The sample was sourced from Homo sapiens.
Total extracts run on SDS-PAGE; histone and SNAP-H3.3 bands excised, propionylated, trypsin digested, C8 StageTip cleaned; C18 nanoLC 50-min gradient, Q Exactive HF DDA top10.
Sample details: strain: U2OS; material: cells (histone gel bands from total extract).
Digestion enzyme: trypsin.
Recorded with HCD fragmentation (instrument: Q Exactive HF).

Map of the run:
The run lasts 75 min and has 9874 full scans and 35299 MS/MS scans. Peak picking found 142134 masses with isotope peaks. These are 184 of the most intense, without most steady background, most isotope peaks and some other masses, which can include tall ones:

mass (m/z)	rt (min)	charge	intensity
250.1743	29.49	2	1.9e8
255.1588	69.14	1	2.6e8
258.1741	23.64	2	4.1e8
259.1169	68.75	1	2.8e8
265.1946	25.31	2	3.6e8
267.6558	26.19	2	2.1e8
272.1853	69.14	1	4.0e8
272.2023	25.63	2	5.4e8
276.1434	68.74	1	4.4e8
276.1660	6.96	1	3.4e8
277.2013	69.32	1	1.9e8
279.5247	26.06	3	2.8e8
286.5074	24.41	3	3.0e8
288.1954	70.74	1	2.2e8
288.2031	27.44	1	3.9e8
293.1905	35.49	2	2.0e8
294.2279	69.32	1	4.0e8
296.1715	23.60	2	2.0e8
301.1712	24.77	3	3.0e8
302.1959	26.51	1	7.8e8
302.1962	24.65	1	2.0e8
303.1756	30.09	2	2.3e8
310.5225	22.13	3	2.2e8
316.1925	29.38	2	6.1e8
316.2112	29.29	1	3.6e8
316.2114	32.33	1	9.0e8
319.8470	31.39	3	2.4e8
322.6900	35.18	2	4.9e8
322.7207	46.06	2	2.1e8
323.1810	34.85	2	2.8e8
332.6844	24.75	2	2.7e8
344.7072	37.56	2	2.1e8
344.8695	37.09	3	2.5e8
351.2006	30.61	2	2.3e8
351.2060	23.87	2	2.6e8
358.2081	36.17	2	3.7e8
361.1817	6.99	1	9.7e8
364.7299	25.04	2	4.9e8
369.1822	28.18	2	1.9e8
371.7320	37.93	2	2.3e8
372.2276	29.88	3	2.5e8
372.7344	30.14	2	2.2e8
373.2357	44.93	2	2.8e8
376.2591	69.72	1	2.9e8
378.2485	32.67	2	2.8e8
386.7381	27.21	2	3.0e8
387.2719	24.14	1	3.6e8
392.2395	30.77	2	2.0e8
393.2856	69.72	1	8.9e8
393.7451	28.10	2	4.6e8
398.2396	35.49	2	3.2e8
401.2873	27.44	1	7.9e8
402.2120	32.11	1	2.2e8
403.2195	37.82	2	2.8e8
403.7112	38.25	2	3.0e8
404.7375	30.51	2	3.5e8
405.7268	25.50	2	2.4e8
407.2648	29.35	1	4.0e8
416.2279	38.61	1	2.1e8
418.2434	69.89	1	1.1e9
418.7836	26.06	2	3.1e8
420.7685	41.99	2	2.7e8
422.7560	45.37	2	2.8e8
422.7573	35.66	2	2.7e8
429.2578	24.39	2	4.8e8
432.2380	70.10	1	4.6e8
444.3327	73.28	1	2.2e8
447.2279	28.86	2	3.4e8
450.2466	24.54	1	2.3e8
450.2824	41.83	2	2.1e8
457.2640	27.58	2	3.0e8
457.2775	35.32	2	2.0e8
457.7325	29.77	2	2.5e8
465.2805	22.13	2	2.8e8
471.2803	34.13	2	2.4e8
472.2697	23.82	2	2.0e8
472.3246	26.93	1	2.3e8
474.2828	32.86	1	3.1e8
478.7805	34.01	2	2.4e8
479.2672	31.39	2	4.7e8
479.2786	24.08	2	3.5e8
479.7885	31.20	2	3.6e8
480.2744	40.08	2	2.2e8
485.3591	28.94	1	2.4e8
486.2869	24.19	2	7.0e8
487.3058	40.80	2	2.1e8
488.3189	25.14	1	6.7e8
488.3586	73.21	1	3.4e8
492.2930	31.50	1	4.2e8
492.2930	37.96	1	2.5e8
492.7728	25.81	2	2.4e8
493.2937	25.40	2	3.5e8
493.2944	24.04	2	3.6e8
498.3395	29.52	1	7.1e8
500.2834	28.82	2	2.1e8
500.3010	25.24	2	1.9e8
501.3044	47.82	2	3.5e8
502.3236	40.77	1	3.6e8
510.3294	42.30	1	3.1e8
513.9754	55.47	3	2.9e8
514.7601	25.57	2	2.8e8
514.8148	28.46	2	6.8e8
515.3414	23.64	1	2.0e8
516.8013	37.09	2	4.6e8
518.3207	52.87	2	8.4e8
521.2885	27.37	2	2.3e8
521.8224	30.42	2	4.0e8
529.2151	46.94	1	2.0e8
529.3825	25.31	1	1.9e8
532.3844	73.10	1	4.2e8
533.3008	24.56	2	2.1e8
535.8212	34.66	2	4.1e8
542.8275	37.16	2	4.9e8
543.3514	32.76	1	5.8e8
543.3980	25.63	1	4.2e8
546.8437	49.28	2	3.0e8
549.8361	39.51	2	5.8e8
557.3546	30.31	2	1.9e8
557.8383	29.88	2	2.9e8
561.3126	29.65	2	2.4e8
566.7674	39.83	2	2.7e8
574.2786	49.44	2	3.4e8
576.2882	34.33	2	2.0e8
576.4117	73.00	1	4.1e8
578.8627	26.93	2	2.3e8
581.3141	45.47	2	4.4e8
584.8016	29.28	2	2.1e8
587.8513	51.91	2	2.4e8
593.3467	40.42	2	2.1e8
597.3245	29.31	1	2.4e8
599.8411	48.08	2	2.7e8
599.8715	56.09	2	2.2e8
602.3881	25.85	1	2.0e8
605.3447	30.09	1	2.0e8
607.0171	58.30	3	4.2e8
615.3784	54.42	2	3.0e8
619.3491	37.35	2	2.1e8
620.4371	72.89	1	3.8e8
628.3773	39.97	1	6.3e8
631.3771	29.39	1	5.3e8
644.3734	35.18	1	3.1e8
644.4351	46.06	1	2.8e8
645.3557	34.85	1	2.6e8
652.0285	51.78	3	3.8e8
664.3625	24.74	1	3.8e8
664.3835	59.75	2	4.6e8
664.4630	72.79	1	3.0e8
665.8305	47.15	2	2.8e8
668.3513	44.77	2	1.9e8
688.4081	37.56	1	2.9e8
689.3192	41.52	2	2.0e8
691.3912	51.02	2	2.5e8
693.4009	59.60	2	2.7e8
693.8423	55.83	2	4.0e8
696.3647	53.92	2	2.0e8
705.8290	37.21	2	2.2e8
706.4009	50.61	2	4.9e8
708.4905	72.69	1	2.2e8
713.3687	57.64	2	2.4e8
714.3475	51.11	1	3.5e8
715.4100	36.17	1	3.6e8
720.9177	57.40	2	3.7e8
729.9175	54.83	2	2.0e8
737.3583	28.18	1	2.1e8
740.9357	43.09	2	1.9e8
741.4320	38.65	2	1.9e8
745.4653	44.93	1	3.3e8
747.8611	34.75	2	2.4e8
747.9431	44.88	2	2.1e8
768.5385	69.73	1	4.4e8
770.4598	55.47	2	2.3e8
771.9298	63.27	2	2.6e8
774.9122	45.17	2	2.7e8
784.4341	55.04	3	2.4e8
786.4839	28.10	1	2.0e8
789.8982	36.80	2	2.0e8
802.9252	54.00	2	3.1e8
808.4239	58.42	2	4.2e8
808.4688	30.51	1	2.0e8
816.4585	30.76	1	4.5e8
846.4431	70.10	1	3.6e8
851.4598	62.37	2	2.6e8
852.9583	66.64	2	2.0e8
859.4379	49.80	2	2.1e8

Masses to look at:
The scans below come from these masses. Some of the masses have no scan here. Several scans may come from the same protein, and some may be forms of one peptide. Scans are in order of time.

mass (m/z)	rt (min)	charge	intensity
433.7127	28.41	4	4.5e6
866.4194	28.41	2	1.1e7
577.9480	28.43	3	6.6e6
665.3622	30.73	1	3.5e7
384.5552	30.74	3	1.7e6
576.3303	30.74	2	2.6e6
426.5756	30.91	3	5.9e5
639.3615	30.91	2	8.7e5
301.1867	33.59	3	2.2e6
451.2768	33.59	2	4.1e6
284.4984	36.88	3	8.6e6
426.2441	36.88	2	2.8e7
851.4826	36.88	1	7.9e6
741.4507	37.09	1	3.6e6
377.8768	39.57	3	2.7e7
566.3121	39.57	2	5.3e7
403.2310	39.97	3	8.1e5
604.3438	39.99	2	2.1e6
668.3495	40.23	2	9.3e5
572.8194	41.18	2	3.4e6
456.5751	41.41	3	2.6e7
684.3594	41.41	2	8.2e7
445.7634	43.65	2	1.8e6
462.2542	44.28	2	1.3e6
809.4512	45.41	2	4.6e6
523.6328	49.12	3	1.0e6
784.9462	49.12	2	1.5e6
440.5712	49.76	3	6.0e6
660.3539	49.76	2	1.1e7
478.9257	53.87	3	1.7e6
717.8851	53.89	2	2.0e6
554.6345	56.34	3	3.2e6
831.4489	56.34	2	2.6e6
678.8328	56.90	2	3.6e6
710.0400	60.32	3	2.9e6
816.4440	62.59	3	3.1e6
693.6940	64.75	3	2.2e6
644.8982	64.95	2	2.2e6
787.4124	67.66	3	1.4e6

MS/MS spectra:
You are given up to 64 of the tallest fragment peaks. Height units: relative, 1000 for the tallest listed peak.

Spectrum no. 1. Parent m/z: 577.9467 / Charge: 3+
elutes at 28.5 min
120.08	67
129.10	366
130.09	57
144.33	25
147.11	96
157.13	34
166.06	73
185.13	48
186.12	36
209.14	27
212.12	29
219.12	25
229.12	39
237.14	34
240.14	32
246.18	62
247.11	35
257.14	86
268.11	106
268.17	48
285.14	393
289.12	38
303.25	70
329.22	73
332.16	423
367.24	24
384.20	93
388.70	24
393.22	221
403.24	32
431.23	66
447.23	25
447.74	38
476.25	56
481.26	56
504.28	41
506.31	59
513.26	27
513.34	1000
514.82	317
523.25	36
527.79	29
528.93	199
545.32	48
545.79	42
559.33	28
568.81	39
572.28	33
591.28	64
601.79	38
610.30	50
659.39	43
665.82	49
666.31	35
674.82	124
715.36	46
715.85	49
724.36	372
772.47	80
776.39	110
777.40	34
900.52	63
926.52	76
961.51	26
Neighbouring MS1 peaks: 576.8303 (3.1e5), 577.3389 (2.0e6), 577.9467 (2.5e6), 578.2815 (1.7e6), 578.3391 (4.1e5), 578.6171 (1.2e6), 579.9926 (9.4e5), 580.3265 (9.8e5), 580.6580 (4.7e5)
Peptide matches: {"FHVEEEGKGKDASGNK": "99%"}
Identified fragments: 120.08 is imm. F | 129.10 is y1-H2O | 130.09 is y1-NH3 | 147.11 is y1 | 257.14 is a2 | 285.14 is b2 | 384.20 is b3 | 388.70 is y8 2+ | 476.25 is y5 | 481.26 is y10 2+ | 528.93 is y15 3+ | 545.79 is y11 2+ | 572.28 is p-NH3 3+ | 591.28 is y6 | 601.79 is y12-NH3 2+ | 610.30 is y12 2+ | 665.82 is y13-H2O 2+ | 666.31 is y13-NH3 2+ | 674.82 is y13 2+ | 715.36 is y14-H2O 2+ | 715.85 is y14-NH3 2+ | 724.36 is y14 2+ | 776.39 is y8 | 961.51 is y10

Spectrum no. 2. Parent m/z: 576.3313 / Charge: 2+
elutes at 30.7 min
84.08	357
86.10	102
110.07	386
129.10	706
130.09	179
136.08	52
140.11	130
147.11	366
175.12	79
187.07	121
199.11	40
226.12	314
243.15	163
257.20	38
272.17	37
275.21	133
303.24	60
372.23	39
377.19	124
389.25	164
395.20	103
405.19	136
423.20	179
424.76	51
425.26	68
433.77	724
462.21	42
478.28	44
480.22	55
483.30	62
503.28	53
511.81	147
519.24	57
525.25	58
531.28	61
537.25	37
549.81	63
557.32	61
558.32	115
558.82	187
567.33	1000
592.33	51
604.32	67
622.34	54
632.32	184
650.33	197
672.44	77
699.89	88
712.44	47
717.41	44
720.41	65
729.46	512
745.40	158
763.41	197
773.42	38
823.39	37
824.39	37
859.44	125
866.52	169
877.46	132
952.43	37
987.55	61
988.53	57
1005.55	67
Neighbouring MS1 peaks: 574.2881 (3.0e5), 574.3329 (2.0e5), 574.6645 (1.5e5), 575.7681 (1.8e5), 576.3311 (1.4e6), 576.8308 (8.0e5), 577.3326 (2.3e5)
Peptide matches: {"EGVHGGLINKK": "99%"}
Identified fragments: 84.08 is imm. K-NH3 | 86.10 is imm. L/I | 110.07 is imm. H | 129.10 is y1-H2O | 130.09 is y1-NH3 | 147.11 is y1 | 187.07 is b2 | 243.15 is internal-NK | 257.20 is y2-H2O | 275.21 is y2 | 372.23 is y3-NH3 | 389.25 is y3 | 395.20 is a4 | 405.19 is b4-H2O | 423.20 is b4 | 425.26 is y8-NH3 2+ | 433.77 is y8 2+ | 462.21 is b5-H2O | 480.22 is b5 | 483.30 is y9 2+ | 503.28 is b10 2+ | 511.81 is y10 2+ | 519.24 is b6-H2O | 537.25 is b6 | 567.33 is p-H2O 2+ | 622.34 is a7 | 632.32 is b7-H2O | 650.33 is b7 | 672.44 is y6 | 712.44 is y7-NH3 | 729.46 is y7 | 745.40 is b8-H2O | 763.41 is b8 | 859.44 is b9-H2O | 866.52 is y8 | 877.46 is b9 | 987.55 is b10-H2O | 988.53 is b10-NH3 | 1005.55 is b10

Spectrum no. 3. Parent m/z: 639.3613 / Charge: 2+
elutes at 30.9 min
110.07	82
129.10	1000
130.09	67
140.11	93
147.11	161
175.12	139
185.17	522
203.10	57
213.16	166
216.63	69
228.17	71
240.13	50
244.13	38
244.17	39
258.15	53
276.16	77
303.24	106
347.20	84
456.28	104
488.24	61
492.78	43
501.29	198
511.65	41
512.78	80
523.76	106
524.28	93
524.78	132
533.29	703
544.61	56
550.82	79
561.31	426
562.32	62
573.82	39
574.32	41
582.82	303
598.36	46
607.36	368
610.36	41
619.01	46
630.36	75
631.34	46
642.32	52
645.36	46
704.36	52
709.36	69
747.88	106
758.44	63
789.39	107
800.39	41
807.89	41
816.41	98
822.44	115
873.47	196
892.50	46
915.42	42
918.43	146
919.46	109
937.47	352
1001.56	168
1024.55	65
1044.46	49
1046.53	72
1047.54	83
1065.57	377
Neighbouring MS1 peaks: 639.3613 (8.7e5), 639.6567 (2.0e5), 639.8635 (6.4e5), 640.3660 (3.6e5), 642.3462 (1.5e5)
Peptide matches: {"IVKDLM(ox)SKAEK": "99%"}
Identified fragments: 129.10 is y1-H2O | 130.09 is y1-NH3 | 147.11 is y1 | 185.17 is a2 | 213.16 is b2 | 228.17 is internal-VK | 244.13 is internal-KD | 258.15 is y2-H2O | 276.16 is y2 | 347.20 is y3 | 456.28 is b4 | 492.78 is b9-H2O 2+ | 501.29 is y9-CH4SO 2+ | 524.28 is y9-H2O 2+ | 524.78 is y9-NH3 2+ | 533.29 is y9 2+ | 550.82 is y10-CH4SO 2+ | 562.32 is y5 | 573.82 is y10-H2O 2+ | 574.32 is y10-H2O 2+ isotope | 582.82 is y10 2+ | 607.36 is p-CH4SO 2+ | 630.36 is p-H2O 2+ | 645.36 is y6-CH4SO | 709.36 is y6 | 758.44 is y7-CH4SO | 822.44 is y7 | 873.47 is y8-CH4SO | 919.46 is y8-H2O | 937.47 is y8 | 1001.56 is y9-CH4SO | 1065.57 is y9

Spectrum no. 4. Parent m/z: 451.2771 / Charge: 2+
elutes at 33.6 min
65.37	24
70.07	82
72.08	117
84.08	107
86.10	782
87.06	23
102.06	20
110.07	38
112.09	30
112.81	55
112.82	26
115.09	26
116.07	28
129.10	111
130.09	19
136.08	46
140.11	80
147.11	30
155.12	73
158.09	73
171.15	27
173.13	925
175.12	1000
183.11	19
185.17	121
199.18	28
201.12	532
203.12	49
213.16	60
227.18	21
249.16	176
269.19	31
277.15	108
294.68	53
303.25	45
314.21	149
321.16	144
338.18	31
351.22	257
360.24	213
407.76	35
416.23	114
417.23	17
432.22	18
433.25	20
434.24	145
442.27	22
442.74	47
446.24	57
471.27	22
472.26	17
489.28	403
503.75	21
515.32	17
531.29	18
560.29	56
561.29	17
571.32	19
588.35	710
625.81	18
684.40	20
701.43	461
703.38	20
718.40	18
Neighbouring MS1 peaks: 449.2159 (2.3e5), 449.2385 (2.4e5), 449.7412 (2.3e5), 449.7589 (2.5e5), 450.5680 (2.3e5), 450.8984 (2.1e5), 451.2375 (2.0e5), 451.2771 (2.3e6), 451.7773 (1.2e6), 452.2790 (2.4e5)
Peptide matches: {"SLIVEGKR": "99%"}
Identified fragments: 72.08 is imm. V | 84.08 is imm. K-NH3 | 86.10 is imm. L/I | 102.06 is imm. E | 112.09 is imm. R-NH3 | 158.09 is y1-NH3 | 173.13 is a2 | 175.12 is y1 | 183.11 is b2-H2O | 185.17 is internal-IV-CO | 199.18 is internal-LI-CO | 201.12 is b2 | 213.16 is internal-IV | 227.18 is internal-LI | 294.68 is y5 2+ | 314.21 is b3 | 351.22 is y6 2+ | 360.24 is y3 | 407.76 is y7 2+ | 442.27 is p-H2O 2+ | 471.27 is y4-H2O | 472.26 is y4-NH3 | 489.28 is y4 | 571.32 is y5-NH3 | 588.35 is y5 | 684.40 is y6-NH3 | 701.43 is y6

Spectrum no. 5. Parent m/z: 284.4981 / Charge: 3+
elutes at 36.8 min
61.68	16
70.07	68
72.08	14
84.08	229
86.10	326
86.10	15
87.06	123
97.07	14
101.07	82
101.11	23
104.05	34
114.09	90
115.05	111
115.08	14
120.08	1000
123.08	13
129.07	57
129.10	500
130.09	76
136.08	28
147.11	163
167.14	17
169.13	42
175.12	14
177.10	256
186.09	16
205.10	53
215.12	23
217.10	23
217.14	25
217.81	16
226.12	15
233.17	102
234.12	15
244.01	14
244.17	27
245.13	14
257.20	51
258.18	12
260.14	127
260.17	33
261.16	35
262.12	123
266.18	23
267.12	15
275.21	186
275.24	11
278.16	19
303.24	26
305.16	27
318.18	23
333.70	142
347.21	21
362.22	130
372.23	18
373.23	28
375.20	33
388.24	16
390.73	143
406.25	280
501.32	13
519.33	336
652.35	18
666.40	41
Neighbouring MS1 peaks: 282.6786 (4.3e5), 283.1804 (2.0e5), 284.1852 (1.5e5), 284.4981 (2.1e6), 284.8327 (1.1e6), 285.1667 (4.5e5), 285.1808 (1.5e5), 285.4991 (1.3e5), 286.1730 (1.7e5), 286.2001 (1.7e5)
Peptide matches: {"AGGFLMKK": "99%"}
Identified fragments: 84.08 is imm. K-NH3 | 86.10 is imm. L/I | 87.06 is internal-GG-CO | 101.07 is a2 | 101.11 is imm. K | 104.05 is imm. M | 115.05 is internal-GG | 120.08 is imm. F | 129.07 is b2 | 129.10 is y1-H2O | 130.09 is y1-NH3 | 147.11 is y1 | 177.10 is internal-GF-CO | 186.09 is b3 | 205.10 is internal-GF | 217.14 is internal-LM-CO | 245.13 is internal-LM | 257.20 is y2-H2O | 258.18 is y2-NH3 | 260.14 is internal-MK | 260.17 is y4 2+ | 262.12 is internal-GGF | 275.21 is y2 | 318.18 is internal-GFL | 333.70 is y5 2+ | 362.22 is y6 2+ | 373.23 is internal-LMK | 388.24 is y3-H2O | 390.73 is y7 2+ | 406.25 is y3 | 501.32 is y4-H2O | 519.33 is y4 | 666.40 is y5

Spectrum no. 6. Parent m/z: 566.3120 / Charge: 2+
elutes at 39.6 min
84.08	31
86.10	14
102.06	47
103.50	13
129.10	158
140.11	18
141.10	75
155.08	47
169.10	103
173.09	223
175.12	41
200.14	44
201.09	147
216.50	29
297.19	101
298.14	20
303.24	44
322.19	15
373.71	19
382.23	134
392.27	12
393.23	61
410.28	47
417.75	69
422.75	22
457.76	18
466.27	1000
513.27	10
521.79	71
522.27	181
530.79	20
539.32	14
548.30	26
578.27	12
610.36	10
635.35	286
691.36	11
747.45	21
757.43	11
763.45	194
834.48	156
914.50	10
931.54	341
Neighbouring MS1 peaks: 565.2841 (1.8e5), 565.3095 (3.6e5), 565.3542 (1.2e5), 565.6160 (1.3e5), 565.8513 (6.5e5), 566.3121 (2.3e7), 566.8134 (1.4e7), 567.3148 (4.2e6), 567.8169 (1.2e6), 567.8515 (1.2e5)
Peptide matches: {"AEPAKIEAFR": "99%"}
Identified fragments: 84.08 is imm. K-NH3 | 86.10 is imm. L/I | 102.06 is imm. E | 141.10 is internal-PA-CO | 169.10 is internal-PA | 173.09 is a2 | 175.12 is y1 | 200.14 is internal-AK | 201.09 is b2 | 297.19 is internal-PAK | 298.14 is b3 | 322.19 is y2 | 373.71 is y6-NH3 2+ | 382.23 is y6 2+ | 393.23 is y3 | 410.28 is internal-PAKI | 417.75 is y7 2+ | 457.76 is y8-NH3 2+ | 466.27 is y8 2+ | 521.79 is y9-H2O 2+ | 522.27 is y4 | 530.79 is y9 2+ | 539.32 is internal-PAKIE | 610.36 is b6 | 635.35 is y5 | 763.45 is y6 | 834.48 is y7 | 931.54 is y8

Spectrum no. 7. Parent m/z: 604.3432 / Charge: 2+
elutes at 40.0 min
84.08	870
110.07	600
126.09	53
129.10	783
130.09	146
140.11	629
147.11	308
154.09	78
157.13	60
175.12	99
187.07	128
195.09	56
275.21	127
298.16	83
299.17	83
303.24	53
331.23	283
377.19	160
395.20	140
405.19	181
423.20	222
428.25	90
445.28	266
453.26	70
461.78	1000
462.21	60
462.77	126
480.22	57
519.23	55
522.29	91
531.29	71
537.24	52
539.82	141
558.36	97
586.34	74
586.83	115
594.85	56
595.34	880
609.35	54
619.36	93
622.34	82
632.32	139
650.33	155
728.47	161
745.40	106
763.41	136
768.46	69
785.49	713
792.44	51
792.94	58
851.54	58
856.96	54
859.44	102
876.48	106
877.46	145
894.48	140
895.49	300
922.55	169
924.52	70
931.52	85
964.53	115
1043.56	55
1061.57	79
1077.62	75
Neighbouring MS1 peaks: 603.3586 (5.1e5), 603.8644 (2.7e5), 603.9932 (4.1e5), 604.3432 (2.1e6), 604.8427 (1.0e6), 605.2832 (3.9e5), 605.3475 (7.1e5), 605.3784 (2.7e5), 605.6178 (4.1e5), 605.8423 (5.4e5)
Relative to scan 2, the neutral mass is about 56.02 Da heavier. Shared peaks include scan 2's b2, b4, b5, b6, b7, b8, b9 and y1. Shifted by that mass, divided by the ion's charge: that scan's b10 to 1061.57, b10 2+ to 531.29, y2 to 331.23, y3 to 445.28, y6 to 728.47.
Peptide matches: {"EGVHGGLINK(prop)K": "90%"}
Identified fragments: 84.08 is imm. K-NH3 | 110.07 is imm. H | 129.10 is y1-H2O | 130.09 is y1-NH3 | 147.11 is y1 | 187.07 is b2 | 195.09 is internal-HG | 299.17 is internal-NK(prop) | 331.23 is y2 | 395.20 is a4 | 405.19 is b4-H2O | 423.20 is b4 | 428.25 is y3-NH3 | 445.28 is y3 | 453.26 is y8-NH3 2+ | 461.78 is y8 2+ | 462.21 is b5-H2O | 480.22 is b5 | 519.23 is b6-H2O | 531.29 is b10 2+ | 537.24 is b6 | 539.82 is y10 2+ | 558.36 is y4 | 595.34 is p-H2O 2+ | 632.32 is b7-H2O | 650.33 is b7 | 728.47 is y6 | 745.40 is b8-H2O | 763.41 is b8 | 768.46 is y7-NH3 | 785.49 is y7 | 859.44 is b9-H2O | 877.46 is b9 | 922.55 is y8 | 1043.56 is b10-H2O | 1061.57 is b10

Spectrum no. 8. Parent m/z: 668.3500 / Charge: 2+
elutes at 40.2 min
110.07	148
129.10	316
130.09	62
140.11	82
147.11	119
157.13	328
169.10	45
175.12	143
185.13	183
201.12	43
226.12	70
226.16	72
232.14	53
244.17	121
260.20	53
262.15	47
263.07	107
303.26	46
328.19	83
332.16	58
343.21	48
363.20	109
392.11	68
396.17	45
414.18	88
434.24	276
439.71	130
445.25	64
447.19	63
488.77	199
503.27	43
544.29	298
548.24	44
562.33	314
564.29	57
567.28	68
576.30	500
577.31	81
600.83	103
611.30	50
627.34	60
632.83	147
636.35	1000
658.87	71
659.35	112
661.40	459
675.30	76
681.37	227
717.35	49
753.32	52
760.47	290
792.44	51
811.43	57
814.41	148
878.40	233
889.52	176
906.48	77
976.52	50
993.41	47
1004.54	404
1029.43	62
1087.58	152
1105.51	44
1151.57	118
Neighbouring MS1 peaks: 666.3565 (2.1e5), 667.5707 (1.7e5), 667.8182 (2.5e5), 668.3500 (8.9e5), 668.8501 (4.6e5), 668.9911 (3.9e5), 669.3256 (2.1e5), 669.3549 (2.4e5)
Peptide matches: {"ALM(ox)DEVVKATSR": "99%"}
Identified fragments: 157.13 is a2 | 175.12 is y1 | 185.13 is b2 | 262.15 is y2 | 263.07 is internal-M(ox)D | 328.19 is internal-EVV | 332.16 is b3 | 363.20 is y3 | 392.11 is internal-M(ox)DE | 434.24 is y4 | 445.25 is y8 2+ | 447.19 is b4 | 544.29 is y10-CH4SO 2+ | 562.33 is y5 | 567.28 is y10-H2O 2+ | 576.30 is y10 2+ | 600.83 is y11-CH4SO 2+ | 611.30 is b6-CH4SO | 632.83 is y11 2+ | 636.35 is p-CH4SO 2+ | 659.35 is p-H2O 2+ | 661.40 is y6 | 675.30 is b6 | 760.47 is y7 | 889.52 is y8 | 1004.54 is y9 | 1087.58 is y10-CH4SO | 1151.57 is y10

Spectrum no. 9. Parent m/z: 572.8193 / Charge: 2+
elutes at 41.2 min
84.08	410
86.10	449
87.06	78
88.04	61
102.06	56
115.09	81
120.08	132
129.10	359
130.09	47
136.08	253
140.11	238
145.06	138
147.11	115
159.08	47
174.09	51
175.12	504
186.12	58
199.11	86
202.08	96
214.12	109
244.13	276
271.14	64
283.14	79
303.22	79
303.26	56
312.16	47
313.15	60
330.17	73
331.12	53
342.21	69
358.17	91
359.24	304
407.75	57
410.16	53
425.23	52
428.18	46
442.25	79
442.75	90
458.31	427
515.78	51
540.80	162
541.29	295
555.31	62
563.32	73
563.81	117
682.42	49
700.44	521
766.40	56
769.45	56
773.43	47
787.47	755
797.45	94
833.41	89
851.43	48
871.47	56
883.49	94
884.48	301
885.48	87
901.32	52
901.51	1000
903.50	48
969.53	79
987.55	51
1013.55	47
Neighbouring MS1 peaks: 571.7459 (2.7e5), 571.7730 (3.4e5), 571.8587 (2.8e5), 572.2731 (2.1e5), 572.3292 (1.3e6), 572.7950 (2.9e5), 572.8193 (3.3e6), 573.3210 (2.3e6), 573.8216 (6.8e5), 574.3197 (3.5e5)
Peptide matches: {"SGVNSELVK(prop)R": "90%"}
Identified fragments: 86.10 is imm. L/I | 87.06 is imm. N | 102.06 is imm. E | 145.06 is b2 | 174.09 is internal-NS-CO | 175.12 is y1 | 186.12 is internal-VN-CO | 202.08 is internal-NS | 214.12 is internal-VN | 244.13 is b3 | 271.14 is internal-GVN | 331.12 is internal-NSE | 342.21 is y2-NH3 | 358.17 is b4 | 359.24 is y2 | 428.18 is b5-NH3 | 442.25 is y7-H2O 2+ | 442.75 is y7-NH3 2+ | 458.31 is y3 | 563.81 is p-H2O 2+ | 682.42 is y5-H2O | 700.44 is y5 | 769.45 is y6-H2O | 787.47 is y6 | 883.49 is y7-H2O | 884.48 is y7-NH3 | 901.51 is y7

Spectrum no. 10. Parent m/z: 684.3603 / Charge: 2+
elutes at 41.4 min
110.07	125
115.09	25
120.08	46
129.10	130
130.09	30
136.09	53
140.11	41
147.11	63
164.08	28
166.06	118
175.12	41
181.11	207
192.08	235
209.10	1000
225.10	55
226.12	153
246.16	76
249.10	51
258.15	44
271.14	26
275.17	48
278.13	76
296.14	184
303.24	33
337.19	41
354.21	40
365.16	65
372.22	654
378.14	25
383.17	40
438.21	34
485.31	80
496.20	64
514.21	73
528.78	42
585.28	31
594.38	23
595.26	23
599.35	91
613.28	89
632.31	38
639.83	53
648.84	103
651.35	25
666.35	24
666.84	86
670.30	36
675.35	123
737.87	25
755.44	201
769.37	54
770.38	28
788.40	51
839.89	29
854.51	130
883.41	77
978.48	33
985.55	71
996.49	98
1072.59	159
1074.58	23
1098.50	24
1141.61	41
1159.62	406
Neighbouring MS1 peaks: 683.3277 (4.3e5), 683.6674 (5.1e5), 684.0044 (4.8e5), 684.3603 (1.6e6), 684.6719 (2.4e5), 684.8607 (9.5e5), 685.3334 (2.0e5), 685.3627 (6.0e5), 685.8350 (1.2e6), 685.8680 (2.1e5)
Peptide matches: {"AHSSMVGVNLPQK": "99%"}
Identified fragments: 110.07 is imm. H | 129.10 is y1-H2O | 130.09 is y1-NH3 | 147.11 is y1 | 181.11 is a2 | 209.10 is b2 | 225.10 is internal-HS | 226.12 is internal-PQ | 258.15 is y2-NH3 | 271.14 is internal-GVN | 275.17 is y2 | 278.13 is b3-H2O | 296.14 is b3 | 354.21 is y3-H2O | 365.16 is b4-H2O | 372.22 is y3 | 383.17 is b4 | 485.31 is y4 | 496.20 is b5-H2O | 514.21 is b5 | 585.28 is a6 | 595.26 is b6-H2O | 599.35 is y5 | 613.28 is b6 | 639.83 is y12-H2O 2+ | 648.84 is y12 2+ | 670.30 is b7 | 675.35 is p-H2O 2+ | 755.44 is y7 | 769.37 is b8 | 854.51 is y8 | 883.41 is b9 | 978.48 is b10-H2O | 985.55 is y9 | 996.49 is b10 | 1072.59 is y10 | 1141.61 is y11-H2O | 1159.62 is y11

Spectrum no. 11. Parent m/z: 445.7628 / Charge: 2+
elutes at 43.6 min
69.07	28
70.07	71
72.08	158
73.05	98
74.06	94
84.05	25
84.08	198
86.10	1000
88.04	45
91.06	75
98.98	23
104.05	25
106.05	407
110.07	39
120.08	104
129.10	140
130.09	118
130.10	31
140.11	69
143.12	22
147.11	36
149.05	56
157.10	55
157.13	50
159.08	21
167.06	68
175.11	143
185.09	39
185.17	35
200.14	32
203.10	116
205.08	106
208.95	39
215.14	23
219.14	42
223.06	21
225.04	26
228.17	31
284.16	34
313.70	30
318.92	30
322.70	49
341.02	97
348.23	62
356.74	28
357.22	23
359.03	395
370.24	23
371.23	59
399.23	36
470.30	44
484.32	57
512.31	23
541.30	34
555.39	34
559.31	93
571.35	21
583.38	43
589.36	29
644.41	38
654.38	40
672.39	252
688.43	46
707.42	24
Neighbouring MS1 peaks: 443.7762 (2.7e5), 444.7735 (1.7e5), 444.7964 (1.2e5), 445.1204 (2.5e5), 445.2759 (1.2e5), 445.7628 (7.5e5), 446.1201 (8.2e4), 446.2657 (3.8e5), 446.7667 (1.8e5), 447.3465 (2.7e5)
Peptide matches: {"TTVKELIS": "99%"}
Identified fragments: 72.08 is imm. V | 74.06 is a1 | 84.05 is imm. E-H2O | 84.08 is imm. K-NH3 | 86.10 is imm. L/I | 88.04 is y1-H2O | 106.05 is y1 | 175.11 is a2 | 185.09 is b2-H2O | 203.10 is b2 | 219.14 is y2 | 228.17 is internal-VK | 284.16 is b3-H2O | 357.22 is internal-VKE | 371.23 is internal-KEL | 470.30 is internal-VKEL | 484.32 is internal-KELI | 541.30 is b5-H2O | 559.31 is b5 | 571.35 is y5-H2O | 589.36 is y5 | 654.38 is b6-H2O | 672.39 is b6 | 688.43 is y6

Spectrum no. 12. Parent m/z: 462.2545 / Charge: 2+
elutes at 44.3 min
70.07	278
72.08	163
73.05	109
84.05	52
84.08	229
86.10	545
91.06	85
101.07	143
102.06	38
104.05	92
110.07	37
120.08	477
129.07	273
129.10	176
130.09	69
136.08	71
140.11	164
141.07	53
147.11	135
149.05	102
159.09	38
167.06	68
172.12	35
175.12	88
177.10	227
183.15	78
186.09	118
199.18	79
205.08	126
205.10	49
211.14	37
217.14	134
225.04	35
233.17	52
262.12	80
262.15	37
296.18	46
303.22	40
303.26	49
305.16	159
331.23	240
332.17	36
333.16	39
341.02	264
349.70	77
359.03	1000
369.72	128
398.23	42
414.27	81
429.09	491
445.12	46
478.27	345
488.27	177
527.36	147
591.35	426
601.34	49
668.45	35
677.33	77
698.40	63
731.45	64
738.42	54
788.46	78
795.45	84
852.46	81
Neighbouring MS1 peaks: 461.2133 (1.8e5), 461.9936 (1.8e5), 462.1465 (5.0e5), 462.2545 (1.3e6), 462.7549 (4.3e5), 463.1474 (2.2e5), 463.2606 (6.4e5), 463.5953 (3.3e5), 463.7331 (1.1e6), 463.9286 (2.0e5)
Relative to scan 5, the neutral mass is about 72.02 Da heavier. Recurring here: scan 5's b2, b3 and y1. Shifted by that mass, divided by the ion's charge: that scan's y3 to 478.27, y4 to 591.35, y4 2+ to 296.18, y5 to 738.42, y5 2+ to 369.72.
Peptide matches: {"AGGFLM(ox)K(prop)K": "90%"}
Identified fragments: 84.08 is imm. K-NH3 | 86.10 is imm. L/I | 101.07 is a2 | 104.05 is imm. M | 120.08 is imm. F | 129.07 is b2 | 129.10 is y1-H2O | 130.09 is y1-NH3 | 147.11 is y1 | 186.09 is b3 | 262.12 is internal-GGF | 296.18 is y4 2+ | 305.16 is a4 | 331.23 is y2 | 333.16 is b4 | 369.72 is y5 2+ | 398.23 is y6 2+ | 414.27 is y3-CH4SO | 478.27 is y3 | 527.36 is y4-CH4SO | 591.35 is y4 | 731.45 is y6-CH4SO | 738.42 is y5 | 795.45 is y6 | 852.46 is y7

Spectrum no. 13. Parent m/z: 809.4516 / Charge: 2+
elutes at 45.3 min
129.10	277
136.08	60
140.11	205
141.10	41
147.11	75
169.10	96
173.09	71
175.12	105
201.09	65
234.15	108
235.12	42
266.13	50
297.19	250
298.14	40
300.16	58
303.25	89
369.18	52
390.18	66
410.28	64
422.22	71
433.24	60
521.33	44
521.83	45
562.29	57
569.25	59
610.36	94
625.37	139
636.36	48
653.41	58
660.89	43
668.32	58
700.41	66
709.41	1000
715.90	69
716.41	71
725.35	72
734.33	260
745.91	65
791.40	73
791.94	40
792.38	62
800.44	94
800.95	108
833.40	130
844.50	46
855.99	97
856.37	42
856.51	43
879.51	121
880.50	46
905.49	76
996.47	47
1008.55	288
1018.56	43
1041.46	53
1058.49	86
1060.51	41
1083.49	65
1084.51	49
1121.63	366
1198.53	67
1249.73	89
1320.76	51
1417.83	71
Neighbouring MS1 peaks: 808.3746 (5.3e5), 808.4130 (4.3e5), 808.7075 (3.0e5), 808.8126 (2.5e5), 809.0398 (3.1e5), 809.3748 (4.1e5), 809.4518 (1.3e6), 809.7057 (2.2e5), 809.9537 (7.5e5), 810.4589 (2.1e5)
Relative to scan 6, the neutral mass is about 486.28 Da heavier. Recurring here: scan 6's b2, b3 and b6. Shifted by that mass, divided by the ion's charge: that scan's y3 to 879.51 (y8 here), y4 to 1008.55 (y9 here), y5 to 1121.63 (y10 here), y6 to 1249.73 (y11 here), y6 2+ to 625.37 (y11 2+ here).
Peptide matches: {"AEPAKIEAFRASLSK": "99%"}
Identified fragments: 129.10 is y1-H2O | 141.10 is internal-PA-CO | 147.11 is y1 | 169.10 is internal-PA | 173.09 is a2 | 201.09 is b2 | 234.15 is y2 | 297.19 is internal-PAK | 298.14 is b3 | 369.18 is b4 | 410.28 is internal-PAKI | 610.36 is b6 | 625.37 is y11 2+ | 660.89 is y12 2+ | 700.41 is y13-H2O 2+ | 709.41 is y13 2+ | 800.44 is p-H2O 2+ | 800.95 is p-NH3 2+ | 879.51 is y8 | 1008.55 is y9 | 1121.63 is y10 | 1249.73 is y11 | 1320.76 is y12 | 1417.83 is y13

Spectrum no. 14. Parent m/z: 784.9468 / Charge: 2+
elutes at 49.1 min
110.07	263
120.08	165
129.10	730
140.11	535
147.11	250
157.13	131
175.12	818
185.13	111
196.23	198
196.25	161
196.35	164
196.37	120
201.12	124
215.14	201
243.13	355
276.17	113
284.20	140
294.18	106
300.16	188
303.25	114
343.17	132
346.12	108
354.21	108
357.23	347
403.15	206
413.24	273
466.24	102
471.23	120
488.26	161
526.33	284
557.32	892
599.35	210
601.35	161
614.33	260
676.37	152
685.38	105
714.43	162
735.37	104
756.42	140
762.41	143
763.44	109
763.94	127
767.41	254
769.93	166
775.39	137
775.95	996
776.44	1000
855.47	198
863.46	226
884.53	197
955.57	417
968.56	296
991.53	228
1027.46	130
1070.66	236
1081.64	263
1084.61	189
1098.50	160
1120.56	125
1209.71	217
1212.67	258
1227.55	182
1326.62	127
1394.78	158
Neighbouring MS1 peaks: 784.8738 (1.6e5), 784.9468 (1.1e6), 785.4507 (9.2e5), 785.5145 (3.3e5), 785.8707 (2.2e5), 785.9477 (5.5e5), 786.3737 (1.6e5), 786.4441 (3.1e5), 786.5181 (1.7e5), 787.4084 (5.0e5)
Peptide matches: {"LSRQEAVALLQGQR": "99%"}
Identified fragments: 157.13 is internal-AL-CO | 175.12 is y1 | 185.13 is internal-AL | 201.12 is b2 | 284.20 is internal-VAL | 300.16 is internal-EAV | 343.17 is y3-NH3 | 357.23 is b3 | 471.23 is y4-NH3 | 488.26 is y4 | 601.35 is y5 | 614.33 is b5 | 676.37 is y12-NH3 2+ | 714.43 is y6 | 767.41 is b7-NH3 | 775.95 is p-H2O 2+ | 776.44 is p-NH3 2+ | 855.47 is b8 | 884.53 is y8 | 955.57 is y9 | 968.56 is b9 | 1081.64 is b10 | 1084.61 is y10 | 1209.71 is b11 | 1212.67 is y11 | 1394.78 is b13

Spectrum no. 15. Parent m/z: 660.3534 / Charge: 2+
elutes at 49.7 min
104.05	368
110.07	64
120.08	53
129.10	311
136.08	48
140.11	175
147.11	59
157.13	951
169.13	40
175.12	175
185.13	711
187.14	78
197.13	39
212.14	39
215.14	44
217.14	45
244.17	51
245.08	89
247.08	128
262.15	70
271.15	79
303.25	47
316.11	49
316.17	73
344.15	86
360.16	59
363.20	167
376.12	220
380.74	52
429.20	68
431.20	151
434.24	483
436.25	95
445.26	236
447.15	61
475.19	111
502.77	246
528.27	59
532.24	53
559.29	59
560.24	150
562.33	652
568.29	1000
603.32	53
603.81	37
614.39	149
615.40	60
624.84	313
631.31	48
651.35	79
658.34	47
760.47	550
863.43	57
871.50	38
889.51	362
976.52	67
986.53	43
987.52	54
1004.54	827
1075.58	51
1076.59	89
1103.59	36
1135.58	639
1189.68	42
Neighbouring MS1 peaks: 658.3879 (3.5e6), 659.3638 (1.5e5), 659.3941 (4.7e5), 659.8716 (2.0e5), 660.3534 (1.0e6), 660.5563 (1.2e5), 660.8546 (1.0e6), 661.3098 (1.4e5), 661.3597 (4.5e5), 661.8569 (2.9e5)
Compared with scan 8, this peptide measures about 15.99 Da lighter. The peaks in common include that scan's y2, y3, y4, y5, y7, y8, y8 2+ and y9. Shifted by that mass, divided by the ion's charge: scan 8's b3 to 316.17, b4 to 431.20, y10 to 1135.58, y10 2+ to 568.29, y11 2+ to 624.84.
Peptide matches: {"ALMDEVVKATSR": "99%"}
Identified fragments: 104.05 is imm. M | 157.13 is a2 | 175.12 is y1 | 185.13 is b2 | 245.08 is internal-DE | 247.08 is internal-MD | 262.15 is y2 | 316.17 is b3 | 344.15 is internal-DEV | 360.16 is internal-LMD | 363.20 is y3 | 376.12 is internal-MDE | 380.74 is y7 2+ | 431.20 is b4 | 434.24 is y4 | 436.25 is y8-H2O 2+ | 445.26 is y8 2+ | 475.19 is internal-MDEV | 502.77 is y9 2+ | 532.24 is a5 | 559.29 is y10-H2O 2+ | 560.24 is b5 | 562.33 is y5 | 568.29 is y10 2+ | 624.84 is y11 2+ | 651.35 is p-H2O 2+ | 760.47 is y7 | 871.50 is y8-H2O | 889.51 is y8 | 986.53 is y9-H2O | 987.52 is y9-NH3 | 1004.54 is y9 | 1135.58 is y10

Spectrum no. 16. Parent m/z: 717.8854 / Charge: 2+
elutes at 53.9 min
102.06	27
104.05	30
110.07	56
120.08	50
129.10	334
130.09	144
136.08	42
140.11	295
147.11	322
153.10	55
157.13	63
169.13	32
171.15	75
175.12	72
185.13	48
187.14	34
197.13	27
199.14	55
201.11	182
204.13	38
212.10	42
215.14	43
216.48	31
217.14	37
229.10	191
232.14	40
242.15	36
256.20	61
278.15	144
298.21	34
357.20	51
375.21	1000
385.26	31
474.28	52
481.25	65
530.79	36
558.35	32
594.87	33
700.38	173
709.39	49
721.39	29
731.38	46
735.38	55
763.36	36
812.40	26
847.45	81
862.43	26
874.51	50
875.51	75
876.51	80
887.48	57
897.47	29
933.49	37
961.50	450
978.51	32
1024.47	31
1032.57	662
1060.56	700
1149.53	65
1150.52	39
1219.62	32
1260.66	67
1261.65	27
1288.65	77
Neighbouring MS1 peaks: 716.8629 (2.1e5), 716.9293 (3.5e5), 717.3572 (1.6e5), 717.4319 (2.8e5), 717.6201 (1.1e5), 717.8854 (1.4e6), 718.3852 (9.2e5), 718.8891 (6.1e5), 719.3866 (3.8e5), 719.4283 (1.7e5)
Peptide matches: {"VVMRVDFNVPMK": "99%"}
Identified fragments: 104.05 is imm. M | 120.08 is imm. F | 129.10 is y1-H2O | 130.09 is y1-NH3 | 147.11 is y1 | 169.13 is internal-VP-CO | 171.15 is a2 | 197.13 is internal-VP | 199.14 is b2 | 201.11 is internal-PM-CO | 229.10 is internal-PM | 278.15 is y2 | 357.20 is y3-H2O | 375.21 is y3 | 474.28 is y4 | 481.25 is b8 2+ | 530.79 is b9 2+ | 700.38 is b6 | 735.38 is y6 | 847.45 is b7 | 961.50 is b8 | 1032.57 is a9 | 1060.56 is b9 | 1260.66 is a11 | 1288.65 is b11

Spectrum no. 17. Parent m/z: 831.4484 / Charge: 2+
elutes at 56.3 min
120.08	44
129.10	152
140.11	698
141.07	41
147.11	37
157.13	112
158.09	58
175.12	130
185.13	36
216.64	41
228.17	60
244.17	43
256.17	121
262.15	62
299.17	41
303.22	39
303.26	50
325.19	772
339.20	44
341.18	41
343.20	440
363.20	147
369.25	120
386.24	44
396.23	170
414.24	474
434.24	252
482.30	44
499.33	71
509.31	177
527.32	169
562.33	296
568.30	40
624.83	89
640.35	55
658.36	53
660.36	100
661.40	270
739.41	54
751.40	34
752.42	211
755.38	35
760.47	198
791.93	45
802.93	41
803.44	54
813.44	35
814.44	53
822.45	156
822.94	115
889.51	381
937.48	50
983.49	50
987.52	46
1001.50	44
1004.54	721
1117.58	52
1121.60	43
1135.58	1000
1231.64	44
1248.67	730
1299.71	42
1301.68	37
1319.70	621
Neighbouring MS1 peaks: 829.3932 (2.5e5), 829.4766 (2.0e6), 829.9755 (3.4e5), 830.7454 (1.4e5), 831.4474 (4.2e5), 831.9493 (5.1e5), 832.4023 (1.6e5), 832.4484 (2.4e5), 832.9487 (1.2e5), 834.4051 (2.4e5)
Relative to scan 15, this peptide measures about 342.19 Da heavier. Shared peaks include scan 15's y4, y5, y7, y8, y9, y10, y10 2+ and y11 2+. Moved by the same mass: that scan's b2 to 527.32 (b5 here), b3 to 658.36 (b6 here).
Peptide matches: {"GTK(prop)ALMDEVVKATSR": "90%"}
Identified fragments: 141.07 is b2-H2O | 157.13 is internal-AL-CO | 158.09 is y1-NH3 | 175.12 is y1 | 185.13 is internal-AL | 228.17 is internal-VK | 256.17 is internal-K(prop)A | 262.15 is y2 | 325.19 is b3-H2O | 343.20 is b3 | 363.20 is y3 | 369.25 is internal-K(prop)AL | 386.24 is a4 | 396.23 is b4-H2O | 414.24 is b4 | 434.24 is y4 | 509.31 is b5-H2O | 527.32 is b5 | 562.33 is y5 | 568.30 is y10 2+ | 624.83 is y11 2+ | 640.35 is b6-H2O | 658.36 is b6 | 660.36 is y12 2+ | 661.40 is y6 | 752.42 is y13 2+ | 755.38 is b7-H2O | 760.47 is y7 | 822.45 is p-H2O 2+ | 822.94 is p-NH3 2+ | 889.51 is y8 | 983.49 is b9-H2O | 987.52 is y9-NH3 | 1001.50 is b9 | 1004.54 is y9 | 1117.58 is y10-H2O | 1135.58 is y10 | 1231.64 is y11-NH3 | 1248.67 is y11 | 1299.71 is b12 | 1319.70 is y12

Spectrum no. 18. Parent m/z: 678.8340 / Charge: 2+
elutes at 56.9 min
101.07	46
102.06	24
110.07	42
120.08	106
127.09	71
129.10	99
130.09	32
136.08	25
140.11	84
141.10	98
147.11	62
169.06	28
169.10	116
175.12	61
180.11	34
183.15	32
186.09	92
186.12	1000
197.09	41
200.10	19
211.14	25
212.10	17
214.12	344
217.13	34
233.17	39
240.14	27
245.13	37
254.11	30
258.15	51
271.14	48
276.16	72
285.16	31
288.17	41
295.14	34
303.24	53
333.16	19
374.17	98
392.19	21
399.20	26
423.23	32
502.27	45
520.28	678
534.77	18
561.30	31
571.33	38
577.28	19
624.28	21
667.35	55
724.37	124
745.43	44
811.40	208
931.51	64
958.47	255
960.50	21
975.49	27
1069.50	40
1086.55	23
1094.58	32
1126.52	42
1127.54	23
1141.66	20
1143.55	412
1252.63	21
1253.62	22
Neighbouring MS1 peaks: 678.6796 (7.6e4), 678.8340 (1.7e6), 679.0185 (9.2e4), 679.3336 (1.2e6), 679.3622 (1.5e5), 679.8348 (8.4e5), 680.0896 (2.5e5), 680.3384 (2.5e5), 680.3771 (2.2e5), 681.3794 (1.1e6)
Peptide matches: {"NVGQFSGFPFEK": "99%"}
Identified fragments: 101.07 is imm. Q | 102.06 is imm. E | 120.08 is imm. F | 129.10 is y1-H2O | 130.09 is y1-NH3 | 147.11 is y1 | 186.09 is internal-GQ | 186.12 is a2 | 197.09 is b2-NH3 | 214.12 is b2 | 217.13 is internal-FP-CO | 245.13 is internal-FP | 254.11 is b3-NH3 | 258.15 is y2-H2O | 271.14 is b3 | 276.16 is y2 | 285.16 is internal-VGQ | 333.16 is internal-GQF | 374.17 is internal-PFE | 399.20 is b4 | 423.23 is y3 | 502.27 is y4-H2O | 520.28 is y4 | 534.77 is y9-H2O 2+ | 667.35 is y5 | 724.37 is y6 | 811.40 is y7 | 958.47 is y8 | 1069.50 is y9-NH3 | 1126.52 is y10-NH3 | 1143.55 is y10

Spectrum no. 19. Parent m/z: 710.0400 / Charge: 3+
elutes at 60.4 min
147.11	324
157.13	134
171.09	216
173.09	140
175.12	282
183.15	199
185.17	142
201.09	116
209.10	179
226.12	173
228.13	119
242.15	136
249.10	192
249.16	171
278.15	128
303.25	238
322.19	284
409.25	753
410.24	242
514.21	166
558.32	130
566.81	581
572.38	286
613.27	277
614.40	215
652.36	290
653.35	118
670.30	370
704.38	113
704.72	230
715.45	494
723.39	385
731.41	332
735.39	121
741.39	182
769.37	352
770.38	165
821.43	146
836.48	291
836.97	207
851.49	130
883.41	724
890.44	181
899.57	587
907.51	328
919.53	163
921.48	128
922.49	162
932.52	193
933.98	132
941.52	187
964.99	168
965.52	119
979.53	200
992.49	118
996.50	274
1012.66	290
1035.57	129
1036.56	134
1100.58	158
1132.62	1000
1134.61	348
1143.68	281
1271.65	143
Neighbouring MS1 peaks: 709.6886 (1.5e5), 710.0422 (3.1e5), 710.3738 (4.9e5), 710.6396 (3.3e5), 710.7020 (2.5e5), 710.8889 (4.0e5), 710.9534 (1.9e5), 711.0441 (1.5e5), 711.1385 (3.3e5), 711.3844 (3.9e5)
Compared with scan 10, this peptide measures about 760.39 Da heavier. Shared peaks include that scan's b2, b5, b6, b7, b8, b9, b10 and y1. Shifted by that mass: scan 10's y2 to 1035.57 (y9 here), y3 to 1132.62 (y10 here).
Peptide matches: {"AHSSMVGVNLPQK(prop)AGGFLMK": "90%"}
Identified fragments: 147.11 is y1 | 209.10 is b2 | 278.15 is y2 | 410.24 is internal-PQK(prop) | 514.21 is b5 | 566.81 is y10 2+ | 613.27 is b6 | 652.36 is y6 | 670.30 is b7 | 723.39 is y7 | 769.37 is b8 | 883.41 is b9 | 907.51 is y8 | 996.50 is b10 | 1035.57 is y9 | 1132.62 is y10

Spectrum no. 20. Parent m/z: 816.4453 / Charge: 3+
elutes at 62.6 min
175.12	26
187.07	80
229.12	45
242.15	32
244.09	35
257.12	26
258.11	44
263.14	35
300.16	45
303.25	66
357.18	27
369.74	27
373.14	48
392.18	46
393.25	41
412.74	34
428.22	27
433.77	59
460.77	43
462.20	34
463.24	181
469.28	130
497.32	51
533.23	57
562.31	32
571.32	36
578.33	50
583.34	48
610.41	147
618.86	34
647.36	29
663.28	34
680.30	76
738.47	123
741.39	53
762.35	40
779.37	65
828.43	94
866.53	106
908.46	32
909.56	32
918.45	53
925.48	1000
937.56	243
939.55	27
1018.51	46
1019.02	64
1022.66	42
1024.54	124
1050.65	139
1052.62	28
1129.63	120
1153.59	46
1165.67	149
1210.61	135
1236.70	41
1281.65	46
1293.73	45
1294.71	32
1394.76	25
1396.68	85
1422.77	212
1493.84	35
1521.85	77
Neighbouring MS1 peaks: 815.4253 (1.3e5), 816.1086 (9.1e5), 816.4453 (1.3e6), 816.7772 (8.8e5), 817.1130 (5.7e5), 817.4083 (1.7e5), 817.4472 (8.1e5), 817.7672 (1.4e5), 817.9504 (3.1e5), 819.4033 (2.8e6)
Peptide matches: none found

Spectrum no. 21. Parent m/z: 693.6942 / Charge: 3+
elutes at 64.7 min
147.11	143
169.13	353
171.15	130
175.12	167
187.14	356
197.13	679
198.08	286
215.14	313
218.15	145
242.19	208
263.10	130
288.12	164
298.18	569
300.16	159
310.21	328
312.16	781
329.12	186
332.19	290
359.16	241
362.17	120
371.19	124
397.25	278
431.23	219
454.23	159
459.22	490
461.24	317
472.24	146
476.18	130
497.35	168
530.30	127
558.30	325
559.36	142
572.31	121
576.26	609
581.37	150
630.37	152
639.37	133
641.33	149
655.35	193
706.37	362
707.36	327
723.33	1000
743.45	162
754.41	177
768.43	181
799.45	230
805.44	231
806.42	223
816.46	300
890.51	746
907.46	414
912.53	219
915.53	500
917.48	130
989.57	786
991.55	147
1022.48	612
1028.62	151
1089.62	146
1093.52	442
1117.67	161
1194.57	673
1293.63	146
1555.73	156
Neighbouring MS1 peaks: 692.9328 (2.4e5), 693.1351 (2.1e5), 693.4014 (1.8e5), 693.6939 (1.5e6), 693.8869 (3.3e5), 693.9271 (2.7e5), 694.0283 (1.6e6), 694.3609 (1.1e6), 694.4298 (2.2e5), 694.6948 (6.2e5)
Peptide matches: {"ITLPVDFVTADK(prop)FDENAK": "90%"}
Identified fragments: 147.11 is y1 | 187.14 is a2 | 197.13 is b2-H2O | 215.14 is b2 | 218.15 is y2 | 288.12 is internal-TAD | 310.21 is b3-H2O | 312.16 is internal-PVD | 332.19 is y3 | 362.17 is y6 2+ | 371.19 is internal-ADK(prop) | 454.23 is y7 2+ | 459.22 is internal-PVDF | 461.24 is y4 | 472.24 is internal-TADK(prop) | 558.30 is internal-PVDFV | 576.26 is y5 | 639.37 is b6 | 723.33 is y6 | 768.43 is b7-H2O | 907.46 is y7 | 1022.48 is y8 | 1093.52 is y9 | 1194.57 is y10 | 1293.63 is y11 | 1555.73 is y13

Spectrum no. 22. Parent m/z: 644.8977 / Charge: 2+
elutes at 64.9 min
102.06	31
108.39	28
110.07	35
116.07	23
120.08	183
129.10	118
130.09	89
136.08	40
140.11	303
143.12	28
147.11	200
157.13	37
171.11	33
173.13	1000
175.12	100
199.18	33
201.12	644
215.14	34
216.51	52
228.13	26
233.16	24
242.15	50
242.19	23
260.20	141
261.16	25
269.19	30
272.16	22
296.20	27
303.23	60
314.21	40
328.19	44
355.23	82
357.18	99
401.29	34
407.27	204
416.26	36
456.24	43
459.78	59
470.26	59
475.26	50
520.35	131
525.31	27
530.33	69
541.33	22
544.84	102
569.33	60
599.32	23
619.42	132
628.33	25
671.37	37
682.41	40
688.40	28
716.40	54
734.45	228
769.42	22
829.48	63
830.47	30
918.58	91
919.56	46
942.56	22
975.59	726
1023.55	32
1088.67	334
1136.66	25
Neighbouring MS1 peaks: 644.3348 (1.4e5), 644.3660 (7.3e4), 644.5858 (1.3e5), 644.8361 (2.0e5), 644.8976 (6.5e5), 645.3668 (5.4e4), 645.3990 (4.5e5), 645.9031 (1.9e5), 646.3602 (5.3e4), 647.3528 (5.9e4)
Peptide matches: {"SLLGK(prop)DVLFLK": "90%"}
Identified fragments: 120.08 is imm. F | 129.10 is y1-H2O | 130.09 is y1-NH3 | 143.12 is internal-LG-CO | 147.11 is y1 | 171.11 is internal-LG | 173.13 is a2 | 201.12 is b2 | 233.16 is internal-LF-CO | 242.15 is internal-GK(prop) | 242.19 is y2-H2O | 260.20 is y2 | 261.16 is internal-LF | 296.20 is b3-H2O | 314.21 is b3 | 328.19 is internal-DVL | 355.23 is internal-LGK(prop) | 357.18 is internal-GK(prop)D | 407.27 is y3 | 456.24 is internal-GK(prop)DV | 459.78 is y7 2+ | 470.26 is internal-LGK(prop)D | 475.26 is internal-DVLF | 520.35 is y4 | 544.84 is y9 2+ | 619.42 is y5 | 734.45 is y6 | 918.58 is y7 | 975.59 is y8 | 1088.67 is y9

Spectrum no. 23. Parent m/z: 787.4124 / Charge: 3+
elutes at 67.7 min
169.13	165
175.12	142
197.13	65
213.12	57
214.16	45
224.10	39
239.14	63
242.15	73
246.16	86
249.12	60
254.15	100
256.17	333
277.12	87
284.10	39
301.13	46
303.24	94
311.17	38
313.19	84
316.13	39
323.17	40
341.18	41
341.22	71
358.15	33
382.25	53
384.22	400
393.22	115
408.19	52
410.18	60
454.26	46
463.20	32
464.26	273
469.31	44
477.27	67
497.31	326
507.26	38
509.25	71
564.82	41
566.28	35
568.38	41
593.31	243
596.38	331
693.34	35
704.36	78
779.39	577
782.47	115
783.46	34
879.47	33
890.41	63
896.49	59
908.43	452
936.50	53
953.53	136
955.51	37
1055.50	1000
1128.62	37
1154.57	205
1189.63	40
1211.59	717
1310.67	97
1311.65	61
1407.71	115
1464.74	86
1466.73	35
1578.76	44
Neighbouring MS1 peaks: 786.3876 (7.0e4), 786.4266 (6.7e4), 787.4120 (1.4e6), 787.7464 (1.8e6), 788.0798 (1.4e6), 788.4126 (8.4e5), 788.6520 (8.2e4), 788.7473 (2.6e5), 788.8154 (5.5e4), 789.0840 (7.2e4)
Peptide matches: {"AK(prop)QIVWNGPVGVFEWEAFAR": "90%"}
Identified fragments: 169.13 is internal-PV-CO | 175.12 is y1 | 197.13 is internal-PV | 214.16 is internal-QI-CO | 239.14 is b2-NH3 | 242.15 is internal-QI | 246.16 is y2 | 249.12 is internal-FE-CO | 254.15 is internal-GPV | 256.17 is b2 | 277.12 is internal-FE | 301.13 is internal-WN | 311.17 is internal-GPVG | 313.19 is internal-K(prop)Q | 316.13 is internal-EW | 358.15 is internal-WNG | 384.22 is b3 | 393.22 is y3 | 463.20 is internal-FEW | 464.26 is y4 | 469.31 is a4 | 477.27 is b8 2+ | 497.31 is b4 | 568.38 is a5 | 593.31 is y5 | 596.38 is b5 | 704.36 is y12 2+ | 779.39 is y6 | 879.47 is b7-NH3 | 890.41 is y7-H2O | 908.43 is y7 | 936.50 is b8-NH3 | 953.53 is b8 | 1055.50 is y8 | 1154.57 is y9 | 1189.63 is b11-NH3 | 1211.59 is y10 | 1310.67 is y11 | 1407.71 is y12 | 1464.74 is y13 | 1578.76 is y14

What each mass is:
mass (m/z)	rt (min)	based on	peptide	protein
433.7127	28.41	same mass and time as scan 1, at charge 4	FHVEEEGKGKDASGNK	PGK1
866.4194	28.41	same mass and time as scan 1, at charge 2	FHVEEEGKGKDASGNK	PGK1
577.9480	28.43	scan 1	FHVEEEGKGKDASGNK	PGK1
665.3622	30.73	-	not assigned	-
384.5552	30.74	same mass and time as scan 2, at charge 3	EGVHGGLINKK	PFN1
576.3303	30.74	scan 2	EGVHGGLINKK	PFN1
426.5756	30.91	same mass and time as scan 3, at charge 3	IVKDLM(ox)SKAEK	PGK1
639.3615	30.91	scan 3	IVKDLM(ox)SKAEK	PGK1
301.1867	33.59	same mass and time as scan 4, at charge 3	SLIVEGKR	DEK
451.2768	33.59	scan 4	SLIVEGKR	DEK
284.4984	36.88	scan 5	AGGFLMKK	PGK1
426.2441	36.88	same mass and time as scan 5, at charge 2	AGGFLMKK	PGK1
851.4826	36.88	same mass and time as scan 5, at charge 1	AGGFLMKK	PGK1
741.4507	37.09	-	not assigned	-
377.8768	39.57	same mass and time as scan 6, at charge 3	AEPAKIEAFR	PGK1
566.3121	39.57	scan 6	AEPAKIEAFR	PGK1
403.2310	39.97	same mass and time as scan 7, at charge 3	EGVHGGLINK(prop)K	PFN1
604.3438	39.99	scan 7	EGVHGGLINK(prop)K	PFN1
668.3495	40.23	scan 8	ALM(ox)DEVVKATSR	PGK1
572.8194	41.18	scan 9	SGVNSELVK(prop)R	DEK
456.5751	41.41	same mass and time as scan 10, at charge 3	AHSSMVGVNLPQK	PGK1
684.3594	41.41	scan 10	AHSSMVGVNLPQK	PGK1
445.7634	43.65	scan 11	TTVKELIS	DEK
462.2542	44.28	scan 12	AGGFLM(ox)K(prop)K	PGK1
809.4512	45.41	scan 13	AEPAKIEAFRASLSK	PGK1
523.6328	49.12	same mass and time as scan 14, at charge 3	LSRQEAVALLQGQR	CRK
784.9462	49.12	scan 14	LSRQEAVALLQGQR	CRK
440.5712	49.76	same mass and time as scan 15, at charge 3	ALMDEVVKATSR	PGK1
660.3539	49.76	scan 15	ALMDEVVKATSR	PGK1
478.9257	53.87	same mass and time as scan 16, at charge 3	VVMRVDFNVPMK	PGK1
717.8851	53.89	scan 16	VVMRVDFNVPMK	PGK1
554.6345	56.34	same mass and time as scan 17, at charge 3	GTK(prop)ALMDEVVKATSR	PGK1
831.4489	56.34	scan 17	GTK(prop)ALMDEVVKATSR	PGK1
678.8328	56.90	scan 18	NVGQFSGFPFEK	DEK
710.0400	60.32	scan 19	AHSSMVGVNLPQK(prop)AGGFLMK	PGK1
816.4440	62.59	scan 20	not assigned	-
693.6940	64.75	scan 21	ITLPVDFVTADK(prop)FDENAK	PGK1
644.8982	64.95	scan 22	SLLGK(prop)DVLFLK	PGK1 (or a close relative)
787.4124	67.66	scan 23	AK(prop)QIVWNGPVGVFEWEAFAR	PGK1

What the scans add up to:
- Scans 1, 3, 5, 6, 8, 10, 12, 13, 15, 16, 17, 19, 21, 22 and 23: 13 peptides of Phosphoglycerate kinase 1 (PGK1, P00558). These scans cover residues 19-30, 87-97, 124-139, 142-156, 172-192, 265-275, 280-297 and 331-365 of its 417 residues. 1 of the peptides could also come from a close relative.
- Scans 4, 9, 11 and 18: 4 peptides of Protein DEK (DEK, P35659). These scans cover residues 51-58, 126-137, 169-178 and 368-375 of its 375 residues.